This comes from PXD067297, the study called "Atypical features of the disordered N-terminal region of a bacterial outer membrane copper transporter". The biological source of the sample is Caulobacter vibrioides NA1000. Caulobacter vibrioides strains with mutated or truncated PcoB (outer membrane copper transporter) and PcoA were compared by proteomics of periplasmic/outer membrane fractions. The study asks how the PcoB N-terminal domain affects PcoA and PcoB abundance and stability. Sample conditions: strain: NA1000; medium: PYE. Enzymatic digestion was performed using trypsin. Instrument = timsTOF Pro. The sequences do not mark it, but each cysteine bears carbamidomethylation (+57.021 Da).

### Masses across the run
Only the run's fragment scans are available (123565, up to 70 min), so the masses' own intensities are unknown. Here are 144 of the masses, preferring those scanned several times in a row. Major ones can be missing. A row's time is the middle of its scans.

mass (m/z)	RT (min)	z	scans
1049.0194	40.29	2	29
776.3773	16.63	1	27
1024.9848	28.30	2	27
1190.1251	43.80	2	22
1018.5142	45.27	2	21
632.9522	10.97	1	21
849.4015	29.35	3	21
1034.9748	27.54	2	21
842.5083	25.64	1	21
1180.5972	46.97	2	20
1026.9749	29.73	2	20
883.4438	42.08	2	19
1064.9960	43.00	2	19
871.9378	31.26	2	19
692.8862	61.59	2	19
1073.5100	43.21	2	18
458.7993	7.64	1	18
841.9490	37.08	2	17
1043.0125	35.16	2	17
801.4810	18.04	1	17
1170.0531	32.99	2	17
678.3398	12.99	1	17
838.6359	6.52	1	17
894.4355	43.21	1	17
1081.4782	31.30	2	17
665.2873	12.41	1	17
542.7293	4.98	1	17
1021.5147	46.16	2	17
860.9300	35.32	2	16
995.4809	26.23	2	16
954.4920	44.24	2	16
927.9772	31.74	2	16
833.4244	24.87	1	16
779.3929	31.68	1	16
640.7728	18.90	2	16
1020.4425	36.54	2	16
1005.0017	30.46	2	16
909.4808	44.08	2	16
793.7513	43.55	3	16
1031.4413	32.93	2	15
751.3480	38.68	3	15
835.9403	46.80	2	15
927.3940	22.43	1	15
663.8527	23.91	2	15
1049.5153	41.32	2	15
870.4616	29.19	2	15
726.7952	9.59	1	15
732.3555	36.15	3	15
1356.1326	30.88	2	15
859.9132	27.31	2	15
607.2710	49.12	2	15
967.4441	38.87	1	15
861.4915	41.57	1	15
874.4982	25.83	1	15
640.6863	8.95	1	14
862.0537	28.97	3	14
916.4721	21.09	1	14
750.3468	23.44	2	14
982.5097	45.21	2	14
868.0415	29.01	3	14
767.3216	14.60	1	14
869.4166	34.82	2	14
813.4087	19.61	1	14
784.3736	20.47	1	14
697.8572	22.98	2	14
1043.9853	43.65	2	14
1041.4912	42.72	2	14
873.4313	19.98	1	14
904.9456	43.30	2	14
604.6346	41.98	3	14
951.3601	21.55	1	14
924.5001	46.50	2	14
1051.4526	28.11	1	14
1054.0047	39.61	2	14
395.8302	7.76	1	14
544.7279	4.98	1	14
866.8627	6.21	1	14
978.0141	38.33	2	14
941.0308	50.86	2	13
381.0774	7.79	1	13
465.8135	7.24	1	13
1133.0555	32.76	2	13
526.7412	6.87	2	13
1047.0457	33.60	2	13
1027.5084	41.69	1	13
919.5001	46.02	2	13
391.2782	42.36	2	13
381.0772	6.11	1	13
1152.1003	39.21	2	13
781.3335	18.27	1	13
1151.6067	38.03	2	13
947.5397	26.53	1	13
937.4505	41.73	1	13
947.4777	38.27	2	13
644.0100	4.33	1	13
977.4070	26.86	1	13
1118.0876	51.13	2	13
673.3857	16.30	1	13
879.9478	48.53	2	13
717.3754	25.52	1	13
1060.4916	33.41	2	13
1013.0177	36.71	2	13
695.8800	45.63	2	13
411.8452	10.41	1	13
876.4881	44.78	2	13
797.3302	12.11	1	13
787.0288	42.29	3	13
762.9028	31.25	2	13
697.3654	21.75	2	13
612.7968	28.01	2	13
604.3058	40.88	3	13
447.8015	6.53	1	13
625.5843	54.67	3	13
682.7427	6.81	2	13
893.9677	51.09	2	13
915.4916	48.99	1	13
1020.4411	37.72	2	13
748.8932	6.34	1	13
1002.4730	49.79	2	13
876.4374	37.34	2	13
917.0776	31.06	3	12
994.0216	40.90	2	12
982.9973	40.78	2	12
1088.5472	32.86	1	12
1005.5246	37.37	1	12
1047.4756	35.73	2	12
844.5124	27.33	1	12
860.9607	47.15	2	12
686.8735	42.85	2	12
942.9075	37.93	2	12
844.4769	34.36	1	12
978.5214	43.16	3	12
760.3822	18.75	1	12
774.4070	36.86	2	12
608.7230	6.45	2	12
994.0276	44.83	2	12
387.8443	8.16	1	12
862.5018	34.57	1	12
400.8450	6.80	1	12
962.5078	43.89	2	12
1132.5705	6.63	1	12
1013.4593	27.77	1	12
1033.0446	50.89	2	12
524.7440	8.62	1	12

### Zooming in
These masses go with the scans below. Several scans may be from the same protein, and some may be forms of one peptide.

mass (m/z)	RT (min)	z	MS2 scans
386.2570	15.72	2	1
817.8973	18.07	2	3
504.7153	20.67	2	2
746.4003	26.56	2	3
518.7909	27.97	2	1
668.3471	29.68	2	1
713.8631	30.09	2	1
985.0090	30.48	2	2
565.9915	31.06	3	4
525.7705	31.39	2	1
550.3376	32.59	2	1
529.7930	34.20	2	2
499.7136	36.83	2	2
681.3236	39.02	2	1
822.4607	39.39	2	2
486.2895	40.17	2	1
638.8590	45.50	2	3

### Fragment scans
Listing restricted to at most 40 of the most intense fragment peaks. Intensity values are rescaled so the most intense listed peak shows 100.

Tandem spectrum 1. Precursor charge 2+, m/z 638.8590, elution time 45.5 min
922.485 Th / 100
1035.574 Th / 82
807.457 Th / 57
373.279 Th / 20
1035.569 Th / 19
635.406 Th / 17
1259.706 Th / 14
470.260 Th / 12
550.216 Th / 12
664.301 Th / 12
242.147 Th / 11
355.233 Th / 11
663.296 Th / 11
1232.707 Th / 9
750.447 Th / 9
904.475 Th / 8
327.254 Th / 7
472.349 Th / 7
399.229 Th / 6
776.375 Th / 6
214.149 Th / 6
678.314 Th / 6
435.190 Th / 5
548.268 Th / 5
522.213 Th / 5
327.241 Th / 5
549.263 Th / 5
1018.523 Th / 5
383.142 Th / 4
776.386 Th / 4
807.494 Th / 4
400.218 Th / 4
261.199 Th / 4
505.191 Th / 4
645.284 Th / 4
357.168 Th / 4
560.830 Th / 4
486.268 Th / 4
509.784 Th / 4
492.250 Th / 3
Proposed peptide: AGILDGDYVIIK (almost certain, 99%)
From: LexA repressor (lexA, Q9A724)
Matched peaks:
373.279	y3 +IIK
472.349	y4 +V
635.406	y5 +Y
750.447	y6 +D
807.457	y7 +G
922.485	y8 +D
1035.574	y9 +L
242.147	b3 +AGI
355.233	b4 +L
470.260	b5 +D
904.475	y8-H2O
509.784	y9-NH3++

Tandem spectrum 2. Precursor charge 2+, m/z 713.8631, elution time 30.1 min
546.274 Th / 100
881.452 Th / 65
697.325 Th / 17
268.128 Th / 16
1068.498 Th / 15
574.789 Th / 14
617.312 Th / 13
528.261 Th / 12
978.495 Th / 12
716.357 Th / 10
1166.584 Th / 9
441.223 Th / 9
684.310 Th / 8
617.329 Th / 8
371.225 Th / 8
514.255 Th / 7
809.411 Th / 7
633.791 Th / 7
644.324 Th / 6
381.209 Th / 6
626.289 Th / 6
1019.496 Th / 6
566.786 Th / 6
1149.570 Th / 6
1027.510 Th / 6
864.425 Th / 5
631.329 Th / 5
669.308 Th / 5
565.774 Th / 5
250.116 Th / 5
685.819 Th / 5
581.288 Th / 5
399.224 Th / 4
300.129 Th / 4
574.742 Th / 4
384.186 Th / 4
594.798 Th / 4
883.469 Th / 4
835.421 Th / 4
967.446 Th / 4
Proposed peptide: APSQGGAGALAPSTLE (highly likely, 90%)
From: Flagellar hook protein FlgE (flgE, P35806)
Matched peaks:
546.274	y5
617.312	y6 +A
384.186	b4
626.289	b8
697.325	b9 +A
881.452	b11 +LA
978.495	b12 +P
1166.584	b14 +ST
528.261	y5-H2O
864.425	b11-NH3
399.224	int. PSTL

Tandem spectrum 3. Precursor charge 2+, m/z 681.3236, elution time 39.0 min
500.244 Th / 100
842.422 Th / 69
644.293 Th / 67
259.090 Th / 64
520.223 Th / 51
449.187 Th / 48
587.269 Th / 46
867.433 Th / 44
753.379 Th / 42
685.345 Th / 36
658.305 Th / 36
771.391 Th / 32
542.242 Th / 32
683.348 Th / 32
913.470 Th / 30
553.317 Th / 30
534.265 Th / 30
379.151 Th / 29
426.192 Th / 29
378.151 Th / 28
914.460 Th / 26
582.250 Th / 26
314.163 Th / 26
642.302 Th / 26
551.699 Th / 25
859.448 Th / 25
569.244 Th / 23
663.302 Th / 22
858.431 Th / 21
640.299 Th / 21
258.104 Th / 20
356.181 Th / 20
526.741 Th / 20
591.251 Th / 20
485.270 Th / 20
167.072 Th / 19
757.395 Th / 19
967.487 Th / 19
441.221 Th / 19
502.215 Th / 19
Proposed peptide: SLAEDALAAAATEE (more likely than not, 80%) or something unlisted (less likely, 20%)
From: Molybdopterin-guanine dinucleotide biosynthesis protein A (CCNA_02098, A0A0H3C9I1), if the peptide is right
Matched peaks:
378.151	y3 +TEE
449.187	y4 +A
520.223	y5 +A
591.251	y6 +A
587.269	b6
771.391	b8 +LA
842.422	b9 +A
913.470	b10 +A
259.090	y2-H2O
502.215	y5-H2O
644.293	y7-H2O
753.379	b8-H2O

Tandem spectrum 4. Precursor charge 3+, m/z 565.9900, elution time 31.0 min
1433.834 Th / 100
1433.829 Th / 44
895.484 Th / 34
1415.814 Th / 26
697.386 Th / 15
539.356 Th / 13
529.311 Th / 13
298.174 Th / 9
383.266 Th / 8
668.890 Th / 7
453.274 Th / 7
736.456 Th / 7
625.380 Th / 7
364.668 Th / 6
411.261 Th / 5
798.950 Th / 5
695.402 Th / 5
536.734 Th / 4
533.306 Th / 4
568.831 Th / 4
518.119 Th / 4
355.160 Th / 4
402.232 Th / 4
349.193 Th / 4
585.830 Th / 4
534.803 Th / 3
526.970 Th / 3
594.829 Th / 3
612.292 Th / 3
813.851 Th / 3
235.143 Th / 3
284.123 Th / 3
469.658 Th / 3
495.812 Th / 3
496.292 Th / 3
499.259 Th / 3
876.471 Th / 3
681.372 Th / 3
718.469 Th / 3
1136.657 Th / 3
Proposed peptide: VYPSLLKPTPAPGEVK (highly likely, 90%)
From: Molybdopterin-guanine dinucleotide biosynthesis protein A (CCNA_02098, A0A0H3C9I1)
Matched peaks:
697.386	y7
349.193	y7++
895.484	y9 +PT
1136.657	y11 +LK
568.831	y11++
625.380	y12++ +L
668.890	y13++ +S
1433.834	y14 +P
798.950	y15++ +Y
1415.814	y14-H2O
235.143	a2
284.123	int. PGE
298.174	int. PSL
355.160	int. APGE
411.261	int. PSLL
539.356	int. PSLLK

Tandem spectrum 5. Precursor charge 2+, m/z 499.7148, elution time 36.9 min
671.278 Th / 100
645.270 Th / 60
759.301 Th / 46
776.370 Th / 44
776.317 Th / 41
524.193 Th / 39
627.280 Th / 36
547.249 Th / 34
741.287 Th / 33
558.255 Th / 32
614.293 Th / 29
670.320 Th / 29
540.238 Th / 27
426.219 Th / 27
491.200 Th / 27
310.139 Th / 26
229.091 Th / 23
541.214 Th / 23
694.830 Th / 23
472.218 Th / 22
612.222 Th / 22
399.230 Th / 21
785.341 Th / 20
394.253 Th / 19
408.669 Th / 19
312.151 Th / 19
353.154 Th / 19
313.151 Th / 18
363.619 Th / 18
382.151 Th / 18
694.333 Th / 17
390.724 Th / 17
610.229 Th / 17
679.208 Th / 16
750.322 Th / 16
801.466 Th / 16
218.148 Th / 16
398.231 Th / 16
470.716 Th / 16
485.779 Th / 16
Proposed peptide: NNTLDMSFG (highly likely, 95%)
From: UrcA family protein (CCNA_03906, A0A0H3IFN4)
Matched peaks:
310.139	y3 +SFG
229.091	b2 +NN
558.255	b5 +TLD
776.317	b7 +MS
540.238	b5-H2O
671.278	b6-H2O
759.301	b7-NH3
491.200	p-NH3++

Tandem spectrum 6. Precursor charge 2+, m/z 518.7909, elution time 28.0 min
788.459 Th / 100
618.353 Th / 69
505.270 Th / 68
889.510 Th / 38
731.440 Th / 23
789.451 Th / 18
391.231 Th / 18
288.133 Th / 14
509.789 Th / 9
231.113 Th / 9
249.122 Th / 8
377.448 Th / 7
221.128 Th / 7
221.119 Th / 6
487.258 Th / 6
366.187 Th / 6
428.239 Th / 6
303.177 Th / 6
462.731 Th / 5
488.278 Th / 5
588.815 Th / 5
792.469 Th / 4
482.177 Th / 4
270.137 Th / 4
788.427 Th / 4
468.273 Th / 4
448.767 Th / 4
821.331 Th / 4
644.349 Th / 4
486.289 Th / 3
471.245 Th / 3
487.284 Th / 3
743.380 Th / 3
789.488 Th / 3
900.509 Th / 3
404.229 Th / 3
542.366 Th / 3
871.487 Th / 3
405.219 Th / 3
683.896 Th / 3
Proposed peptide: FTGLITTQR (almost certain, 99%)
From: Flagellar hook protein FlgE (flgE, P35806)
Matched peaks:
303.177	y2 +QR
404.229	y3 +T
505.270	y4 +T
618.353	y5 +I
731.440	y6 +L
788.459	y7 +G
889.510	y8 +T
249.122	b2 +FT
487.258	y4-H2O
871.487	y8-H2O
231.113	b2-H2O
288.133	b3-H2O
221.128	a2
509.789	p-H2O++

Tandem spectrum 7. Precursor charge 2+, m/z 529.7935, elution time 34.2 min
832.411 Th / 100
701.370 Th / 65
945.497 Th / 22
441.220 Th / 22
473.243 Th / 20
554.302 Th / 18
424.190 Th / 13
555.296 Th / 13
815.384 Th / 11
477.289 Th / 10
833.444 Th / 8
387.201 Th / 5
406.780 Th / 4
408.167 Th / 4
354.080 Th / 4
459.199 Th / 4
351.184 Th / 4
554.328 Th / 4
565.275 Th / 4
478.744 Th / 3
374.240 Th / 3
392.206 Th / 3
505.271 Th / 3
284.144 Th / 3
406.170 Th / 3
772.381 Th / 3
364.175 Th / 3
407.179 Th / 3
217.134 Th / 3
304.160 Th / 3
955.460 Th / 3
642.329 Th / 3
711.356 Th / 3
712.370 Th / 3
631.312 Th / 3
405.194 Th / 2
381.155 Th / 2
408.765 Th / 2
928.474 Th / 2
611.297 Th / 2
Proposed peptide: LLMFIHER (almost certain, 99%)
From: LexA repressor (lexA, Q9A724)
Matched peaks:
304.160	y2 +ER
441.220	y3 +H
554.302	y4 +I
701.370	y5 +F
351.184	y5++
832.411	y6 +M
945.497	y7 +L
473.243	y7++
424.190	y3-NH3
815.384	y6-NH3
928.474	y7-NH3

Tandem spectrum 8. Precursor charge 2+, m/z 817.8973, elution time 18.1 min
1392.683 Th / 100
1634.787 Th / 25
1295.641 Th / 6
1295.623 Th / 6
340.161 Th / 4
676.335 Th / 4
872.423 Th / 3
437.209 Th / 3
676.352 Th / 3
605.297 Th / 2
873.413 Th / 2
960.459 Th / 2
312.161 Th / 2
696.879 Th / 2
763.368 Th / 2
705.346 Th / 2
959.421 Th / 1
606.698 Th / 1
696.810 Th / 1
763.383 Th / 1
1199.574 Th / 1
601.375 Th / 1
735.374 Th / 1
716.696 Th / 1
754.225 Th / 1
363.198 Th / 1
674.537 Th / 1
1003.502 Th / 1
Proposed peptide: GGGAPPPAASPAAAANDSR (highly likely, 90%)
From: LexA repressor (lexA, Q9A724)
Matched peaks:
872.423	y9
1295.641	y14
1392.683	y15 +P
340.161	b5
437.209	b6 +P
605.297	b8 +PA
676.335	b9 +A
763.368	b10 +S
735.374	a10
1634.787	p
363.198	int. APPP

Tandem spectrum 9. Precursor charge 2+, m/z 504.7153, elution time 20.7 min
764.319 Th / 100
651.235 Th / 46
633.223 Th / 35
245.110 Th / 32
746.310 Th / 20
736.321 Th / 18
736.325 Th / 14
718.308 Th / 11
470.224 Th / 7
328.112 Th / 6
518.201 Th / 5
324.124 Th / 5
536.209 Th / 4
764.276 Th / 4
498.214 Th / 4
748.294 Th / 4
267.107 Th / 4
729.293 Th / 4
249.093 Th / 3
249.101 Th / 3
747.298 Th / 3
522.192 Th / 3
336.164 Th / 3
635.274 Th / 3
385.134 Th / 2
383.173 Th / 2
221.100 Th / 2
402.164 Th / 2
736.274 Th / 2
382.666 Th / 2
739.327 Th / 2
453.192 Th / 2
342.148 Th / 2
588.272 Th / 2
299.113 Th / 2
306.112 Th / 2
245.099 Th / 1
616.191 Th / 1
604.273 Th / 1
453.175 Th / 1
Proposed peptide: EHGPDDLPE (almost certain, 98%)
From: Molybdopterin-guanine dinucleotide biosynthesis protein A (CCNA_02098, A0A0H3C9I1)
Matched peaks:
245.110	y2 +PE
267.107	b2 +EH
324.124	b3 +G
536.209	b5 +PD
651.235	b6 +D
764.319	b7 +L
382.666	b7++
249.101	b2-H2O
518.201	b5-H2O
633.223	b6-H2O
746.310	b7-H2O
736.325	a7
328.112	int. PDD
385.134	int. GPDD

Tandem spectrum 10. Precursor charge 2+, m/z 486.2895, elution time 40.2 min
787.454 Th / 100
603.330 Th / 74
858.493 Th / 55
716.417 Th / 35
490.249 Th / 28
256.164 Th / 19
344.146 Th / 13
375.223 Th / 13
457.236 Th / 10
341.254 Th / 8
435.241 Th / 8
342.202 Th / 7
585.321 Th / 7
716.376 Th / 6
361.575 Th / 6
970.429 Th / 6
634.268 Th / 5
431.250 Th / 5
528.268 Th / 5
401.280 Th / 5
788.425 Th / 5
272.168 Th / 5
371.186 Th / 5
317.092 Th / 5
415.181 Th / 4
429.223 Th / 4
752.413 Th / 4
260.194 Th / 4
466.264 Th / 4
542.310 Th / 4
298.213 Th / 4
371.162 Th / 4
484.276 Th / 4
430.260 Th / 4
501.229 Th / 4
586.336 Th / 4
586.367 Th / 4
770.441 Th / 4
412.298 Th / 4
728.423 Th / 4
Proposed peptide: LAAILDDLK (almost certain, 99%)
From: Molybdopterin-guanine dinucleotide biosynthesis protein A (CCNA_02098, A0A0H3C9I1)
Matched peaks:
260.194	y2 +LK
375.223	y3 +D
490.249	y4 +D
603.330	y5 +L
716.417	y6 +I
787.454	y7 +A
858.493	y8 +A
256.164	b3 +LAA
585.321	y5-H2O
298.213	int. AIL
342.202	int. ILD
344.146	int. LDD

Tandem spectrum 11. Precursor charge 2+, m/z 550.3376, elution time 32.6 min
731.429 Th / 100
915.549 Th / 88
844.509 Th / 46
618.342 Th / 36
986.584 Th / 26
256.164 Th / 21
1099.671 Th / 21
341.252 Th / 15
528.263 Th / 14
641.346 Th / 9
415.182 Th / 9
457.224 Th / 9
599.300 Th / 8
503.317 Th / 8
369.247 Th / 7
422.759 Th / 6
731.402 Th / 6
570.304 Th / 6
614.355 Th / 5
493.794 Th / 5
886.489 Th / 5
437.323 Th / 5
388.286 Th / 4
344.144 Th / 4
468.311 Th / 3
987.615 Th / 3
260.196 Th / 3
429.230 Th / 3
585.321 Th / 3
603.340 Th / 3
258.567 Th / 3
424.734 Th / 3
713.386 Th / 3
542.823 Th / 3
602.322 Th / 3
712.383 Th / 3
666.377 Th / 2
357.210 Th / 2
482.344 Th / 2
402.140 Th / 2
Compared with scan 10, the neutral mass is about 128.10 Da heavier. Shared peaks include scan 10's b3. Shifted by that mass: that scan's y2 to 388.286 (y3 here), y3 to 503.317 (y4 here), y4 to 618.342 (y5 here), y5 to 731.429 (y6 here), y6 to 844.509 (y7 here).
Proposed peptide: LAAILDDLKK (almost certain, 99%)
From: Molybdopterin-guanine dinucleotide biosynthesis protein A (CCNA_02098, A0A0H3C9I1)
Matched peaks:
388.286	y3 +LKK
503.317	y4 +D
618.342	y5 +D
731.429	y6 +L
844.509	y7 +I
422.759	y7++
915.549	y8 +A
986.584	y9 +A
493.794	y9++
256.164	b3 +LAA
369.247	b4 +I
712.383	b7 +LDD
357.210	y6-H2O++
341.252	a4
1099.671	p
344.144	int. LDD
457.224	int. ILDD

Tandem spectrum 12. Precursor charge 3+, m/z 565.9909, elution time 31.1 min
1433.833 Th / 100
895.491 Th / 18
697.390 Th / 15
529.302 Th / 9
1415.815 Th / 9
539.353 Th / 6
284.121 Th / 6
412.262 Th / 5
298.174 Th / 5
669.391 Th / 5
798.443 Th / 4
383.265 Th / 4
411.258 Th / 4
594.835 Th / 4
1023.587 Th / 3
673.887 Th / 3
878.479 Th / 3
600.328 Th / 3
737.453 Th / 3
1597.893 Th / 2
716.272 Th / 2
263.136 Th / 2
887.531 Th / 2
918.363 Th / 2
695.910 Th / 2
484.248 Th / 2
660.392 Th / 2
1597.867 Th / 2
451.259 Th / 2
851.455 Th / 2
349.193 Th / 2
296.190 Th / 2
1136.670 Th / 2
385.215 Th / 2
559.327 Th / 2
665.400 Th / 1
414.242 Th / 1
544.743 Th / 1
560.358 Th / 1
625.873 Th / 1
The same precursor as scan 4 and at about the same time. The peaks in common include scan 4's y7, y7++, y9, y11 and y14.
Proposed peptide: VYPSLLKPTPAPGEVK (almost certain, 99%)
From: Molybdopterin-guanine dinucleotide biosynthesis protein A (CCNA_02098, A0A0H3C9I1)
Matched peaks:
529.302	y5
600.328	y6 +A
697.390	y7 +P
349.193	y7++
798.443	y8 +T
895.491	y9 +P
1023.587	y10 +K
1136.670	y11 +L
1433.833	y14 +PSL
263.136	b2 +VY
414.242	y4-H2O
660.392	y13-NH3++
1415.815	y14-H2O
411.258	int. PSLL
539.353	int. PSLLK

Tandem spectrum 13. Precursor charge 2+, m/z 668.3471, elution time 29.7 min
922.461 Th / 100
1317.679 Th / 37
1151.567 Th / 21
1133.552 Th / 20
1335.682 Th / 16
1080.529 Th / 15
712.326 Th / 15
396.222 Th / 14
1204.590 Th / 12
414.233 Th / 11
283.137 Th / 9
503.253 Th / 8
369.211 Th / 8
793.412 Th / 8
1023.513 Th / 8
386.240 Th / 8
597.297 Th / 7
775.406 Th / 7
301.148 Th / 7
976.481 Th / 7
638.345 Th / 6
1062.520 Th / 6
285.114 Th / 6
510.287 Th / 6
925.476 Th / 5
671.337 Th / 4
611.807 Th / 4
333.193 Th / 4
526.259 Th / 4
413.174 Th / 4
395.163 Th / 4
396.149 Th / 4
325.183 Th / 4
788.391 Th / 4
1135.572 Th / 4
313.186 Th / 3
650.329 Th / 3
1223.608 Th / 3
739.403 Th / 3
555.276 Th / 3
Proposed peptide: IAAGTPIDAIQHE (almost certain, 99%)
From: LexA repressor (lexA, Q9A724)
Matched peaks:
285.114	y2 +HE
413.174	y3 +Q
526.259	y4 +I
597.297	y5 +A
712.326	y6 +D
922.461	y8 +PI
1023.513	y9 +T
1080.529	y10 +G
1151.567	y11 +A
611.807	y12++ +A
313.186	b4
414.233	b5 +T
739.403	b8 +PID
395.163	y3-H2O
396.149	y3-NH3
503.253	y9-H2O++
1062.520	y10-H2O
1133.552	y11-H2O
1204.590	y12-H2O
396.222	b5-H2O
386.240	a5
1335.682	p
301.148	int. AAGT
369.211	int. GTPI
510.287	int. PIDAI
638.345	int. PIDAIQ

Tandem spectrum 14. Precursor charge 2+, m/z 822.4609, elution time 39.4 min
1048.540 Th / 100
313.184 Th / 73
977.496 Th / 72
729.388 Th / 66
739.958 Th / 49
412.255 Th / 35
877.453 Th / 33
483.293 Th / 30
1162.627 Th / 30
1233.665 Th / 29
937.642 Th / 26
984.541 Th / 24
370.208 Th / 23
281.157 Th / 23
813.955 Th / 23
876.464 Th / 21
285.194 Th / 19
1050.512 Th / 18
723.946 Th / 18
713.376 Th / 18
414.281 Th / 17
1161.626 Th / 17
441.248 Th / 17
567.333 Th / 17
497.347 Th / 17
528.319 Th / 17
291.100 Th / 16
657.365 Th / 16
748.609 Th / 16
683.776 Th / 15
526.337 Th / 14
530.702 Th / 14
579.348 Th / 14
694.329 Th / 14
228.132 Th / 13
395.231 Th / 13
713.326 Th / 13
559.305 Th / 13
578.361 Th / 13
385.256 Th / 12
Proposed peptide: IAQVAIATFSNPNGLK (almost certain, 99%)
From: Flagellar hook protein FlgE (flgE, P35806)
Matched peaks:
528.319	y5
729.388	y7 +SN
876.464	y8 +F
977.496	y9 +T
1048.540	y10 +A
1161.626	y11 +I
313.184	b3 +IAQ
412.255	b4 +V
483.293	b5 +A
657.365	y13-H2O++
395.231	b4-NH3
578.361	b6-H2O
579.348	b6-NH3
984.541	b10-H2O
285.194	a3
813.955	p-NH3++
228.132	int. QV
370.208	int. AQVA

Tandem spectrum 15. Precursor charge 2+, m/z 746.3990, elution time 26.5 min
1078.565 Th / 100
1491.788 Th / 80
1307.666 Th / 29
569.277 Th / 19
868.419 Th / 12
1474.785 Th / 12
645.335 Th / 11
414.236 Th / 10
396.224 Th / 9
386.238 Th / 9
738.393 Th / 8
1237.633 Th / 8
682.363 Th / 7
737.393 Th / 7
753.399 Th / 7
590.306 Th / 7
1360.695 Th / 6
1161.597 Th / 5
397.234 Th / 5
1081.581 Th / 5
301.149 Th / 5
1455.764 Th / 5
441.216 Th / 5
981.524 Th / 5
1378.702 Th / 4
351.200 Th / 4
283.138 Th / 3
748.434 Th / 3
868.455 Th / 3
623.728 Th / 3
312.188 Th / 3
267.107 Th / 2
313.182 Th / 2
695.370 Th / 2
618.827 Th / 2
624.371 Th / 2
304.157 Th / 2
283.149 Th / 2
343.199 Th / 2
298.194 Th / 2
Relative to scan 13, the neutral mass is about 156.10 Da heavier. Shared peaks include scan 13's b4 and b5. Shifted by that mass: scan 13's y2 to 441.216 (y3 here), y3 to 569.277 (y4 here), y4 to 682.363 (y5 here), y5 to 753.399 (y6 here), y6 to 868.419 (y7 here).
Proposed peptide: IAAGTPIDAIQHER (almost certain, 99%)
From: LexA repressor (lexA, Q9A724)
Matched peaks:
304.157	y2 +ER
441.216	y3 +H
569.277	y4 +Q
682.363	y5 +I
753.399	y6 +A
868.419	y7 +D
981.524	y8 +I
1078.565	y9 +P
590.306	y10++ +T
618.827	y11++ +G
1307.666	y12 +A
1378.702	y13 +A
313.182	b4
414.236	b5 +T
624.371	b7 +PI
1161.597	y10-H2O
645.335	y12-H2O++
1360.695	y13-H2O
396.224	b5-H2O
386.238	a5
737.393	p-H2O++
1491.788	p
267.107	int. HE
301.149	int. AAGT

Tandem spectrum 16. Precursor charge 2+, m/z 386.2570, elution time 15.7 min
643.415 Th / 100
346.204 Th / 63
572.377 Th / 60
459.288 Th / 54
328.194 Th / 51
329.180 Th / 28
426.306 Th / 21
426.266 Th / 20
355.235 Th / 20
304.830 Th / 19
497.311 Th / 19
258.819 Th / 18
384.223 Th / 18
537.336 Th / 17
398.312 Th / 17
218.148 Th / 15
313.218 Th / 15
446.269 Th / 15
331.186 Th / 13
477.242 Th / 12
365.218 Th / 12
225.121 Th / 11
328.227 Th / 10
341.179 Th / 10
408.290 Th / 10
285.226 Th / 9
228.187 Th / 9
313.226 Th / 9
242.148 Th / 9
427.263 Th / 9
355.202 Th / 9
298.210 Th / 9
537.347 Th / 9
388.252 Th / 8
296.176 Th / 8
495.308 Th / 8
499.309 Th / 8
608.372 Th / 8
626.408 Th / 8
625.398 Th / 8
Proposed peptide: KALIQAK (almost certain, 99%)
From: UrcA family protein (CCNA_03906, A0A0H3IFN4)
Matched peaks:
218.148	y2 +AK
346.204	y3 +Q
459.288	y4 +I
572.377	y5 +L
643.415	y6 +A
313.226	b3 +KAL
426.306	b4 +I
625.398	b6 +QA
328.194	y3-H2O
329.180	y3-NH3
408.290	b4-H2O
537.336	b5-NH3
608.372	b6-NH3
285.226	a3
398.312	a4
242.148	int. IQ
298.210	int. ALI
355.235	int. LIQ
426.266	int. ALIQ

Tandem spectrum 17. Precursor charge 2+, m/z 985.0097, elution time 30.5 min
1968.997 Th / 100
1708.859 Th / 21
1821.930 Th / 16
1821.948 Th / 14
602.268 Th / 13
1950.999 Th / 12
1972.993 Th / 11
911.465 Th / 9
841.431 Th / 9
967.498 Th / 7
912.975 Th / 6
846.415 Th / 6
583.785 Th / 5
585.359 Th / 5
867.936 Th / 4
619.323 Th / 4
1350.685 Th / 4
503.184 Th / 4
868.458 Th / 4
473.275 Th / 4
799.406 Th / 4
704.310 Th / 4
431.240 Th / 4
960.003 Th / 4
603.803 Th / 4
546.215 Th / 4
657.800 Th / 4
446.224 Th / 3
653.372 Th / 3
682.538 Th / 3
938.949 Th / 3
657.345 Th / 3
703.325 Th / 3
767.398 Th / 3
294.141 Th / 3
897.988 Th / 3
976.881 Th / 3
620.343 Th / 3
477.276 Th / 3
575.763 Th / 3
Proposed peptide: AKPGDLANNGNGQISTGIIE (more likely than not, 70%) or something unlisted (less likely, 30%)
From: Flagellar hook protein FlgE (flgE, P35806), if the peptide is right
Matched peaks:
619.323	y6
653.372	b7
767.398	b8 +N
1350.685	b14
1708.859	b18
1821.948	b19 +I
911.465	b19++
846.415	b18-NH3++
1968.997	p

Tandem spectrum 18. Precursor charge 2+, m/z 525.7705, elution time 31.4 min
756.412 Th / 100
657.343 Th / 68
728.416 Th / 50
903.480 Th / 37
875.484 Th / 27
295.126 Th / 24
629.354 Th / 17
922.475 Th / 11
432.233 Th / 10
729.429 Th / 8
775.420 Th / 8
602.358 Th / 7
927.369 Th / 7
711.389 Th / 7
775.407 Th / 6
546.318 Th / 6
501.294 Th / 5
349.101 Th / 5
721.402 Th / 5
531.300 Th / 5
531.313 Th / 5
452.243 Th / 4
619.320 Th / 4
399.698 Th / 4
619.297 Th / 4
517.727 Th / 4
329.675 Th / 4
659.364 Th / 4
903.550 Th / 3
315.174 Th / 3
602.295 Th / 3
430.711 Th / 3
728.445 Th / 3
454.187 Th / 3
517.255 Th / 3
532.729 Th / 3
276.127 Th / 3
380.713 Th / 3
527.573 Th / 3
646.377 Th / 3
Proposed peptide: GAFRPQVFE (almost certain, 99%)
From: LexA repressor (lexA, Q9A724)
Matched peaks:
295.126	y2 +FE
775.407	y6
922.475	y7 +F
432.233	b4
657.343	b6 +PQ
756.412	b7 +V
903.480	b8 +F
452.243	b8++
728.416	a7
875.484	a8
517.255	p-NH3++

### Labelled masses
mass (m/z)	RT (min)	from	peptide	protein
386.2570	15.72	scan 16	KALIQAK	UrcA family protein (A0A0H3IFN4)
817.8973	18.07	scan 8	GGGAPPPAASPAAAANDSR	lexA
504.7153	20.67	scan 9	EHGPDDLPE	Molybdopterin-guanine dinucleotide biosynthesis protein A (A0A0H3C9I1)
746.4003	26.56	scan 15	IAAGTPIDAIQHER	lexA
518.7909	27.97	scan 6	FTGLITTQR	flgE
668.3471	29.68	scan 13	IAAGTPIDAIQHE	lexA
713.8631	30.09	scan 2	APSQGGAGALAPSTLE	flgE
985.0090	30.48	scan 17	AKPGDLANNGNGQISTGIIE (uncertain)	flgE, if the peptide is right
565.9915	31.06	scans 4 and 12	VYPSLLKPTPAPGEVK	Molybdopterin-guanine dinucleotide biosynthesis protein A (A0A0H3C9I1)
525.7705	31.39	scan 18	GAFRPQVFE	lexA
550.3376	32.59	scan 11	LAAILDDLKK	Molybdopterin-guanine dinucleotide biosynthesis protein A (A0A0H3C9I1)
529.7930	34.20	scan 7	LLMFIHER	lexA
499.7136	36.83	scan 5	NNTLDMSFG	UrcA family protein (A0A0H3IFN4)
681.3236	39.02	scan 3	SLAEDALAAAATEE (uncertain)	Molybdopterin-guanine dinucleotide biosynthesis protein A (A0A0H3C9I1), if the peptide is right
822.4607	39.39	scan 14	IAQVAIATFSNPNGLK	flgE
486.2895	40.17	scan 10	LAAILDDLK	Molybdopterin-guanine dinucleotide biosynthesis protein A (A0A0H3C9I1)
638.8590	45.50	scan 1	AGILDGDYVIIK	lexA

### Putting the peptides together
- Scans 1, 7, 8, 13, 15 and 18: 6 peptides of LexA repressor (lexA, Q9A724). These scans cover residues 9-16, 83-110, 118-131 and 159-170 of its 234 residues.
- Scans 2, 6 and 14: 3 peptides of Flagellar hook protein FlgE (flgE, P35806). These scans cover residues 499-514, 534-549 and 559-567 of its 591 residues. Scan 17 may belong here too.
- Scans 4, 9, 10, 11 and 12: 4 peptides of Molybdopterin-guanine dinucleotide biosynthesis protein A (CCNA_02098, A0A0H3C9I1). These scans cover residues 56-65, 154-162 and 234-249 of its 298 residues. Scan 3 may belong here too.
- Scans 5 and 16: 2 peptides of UrcA family protein (CCNA_03906, A0A0H3IFN4). These scans cover residues 73-81 and 101-107 of its 117 residues.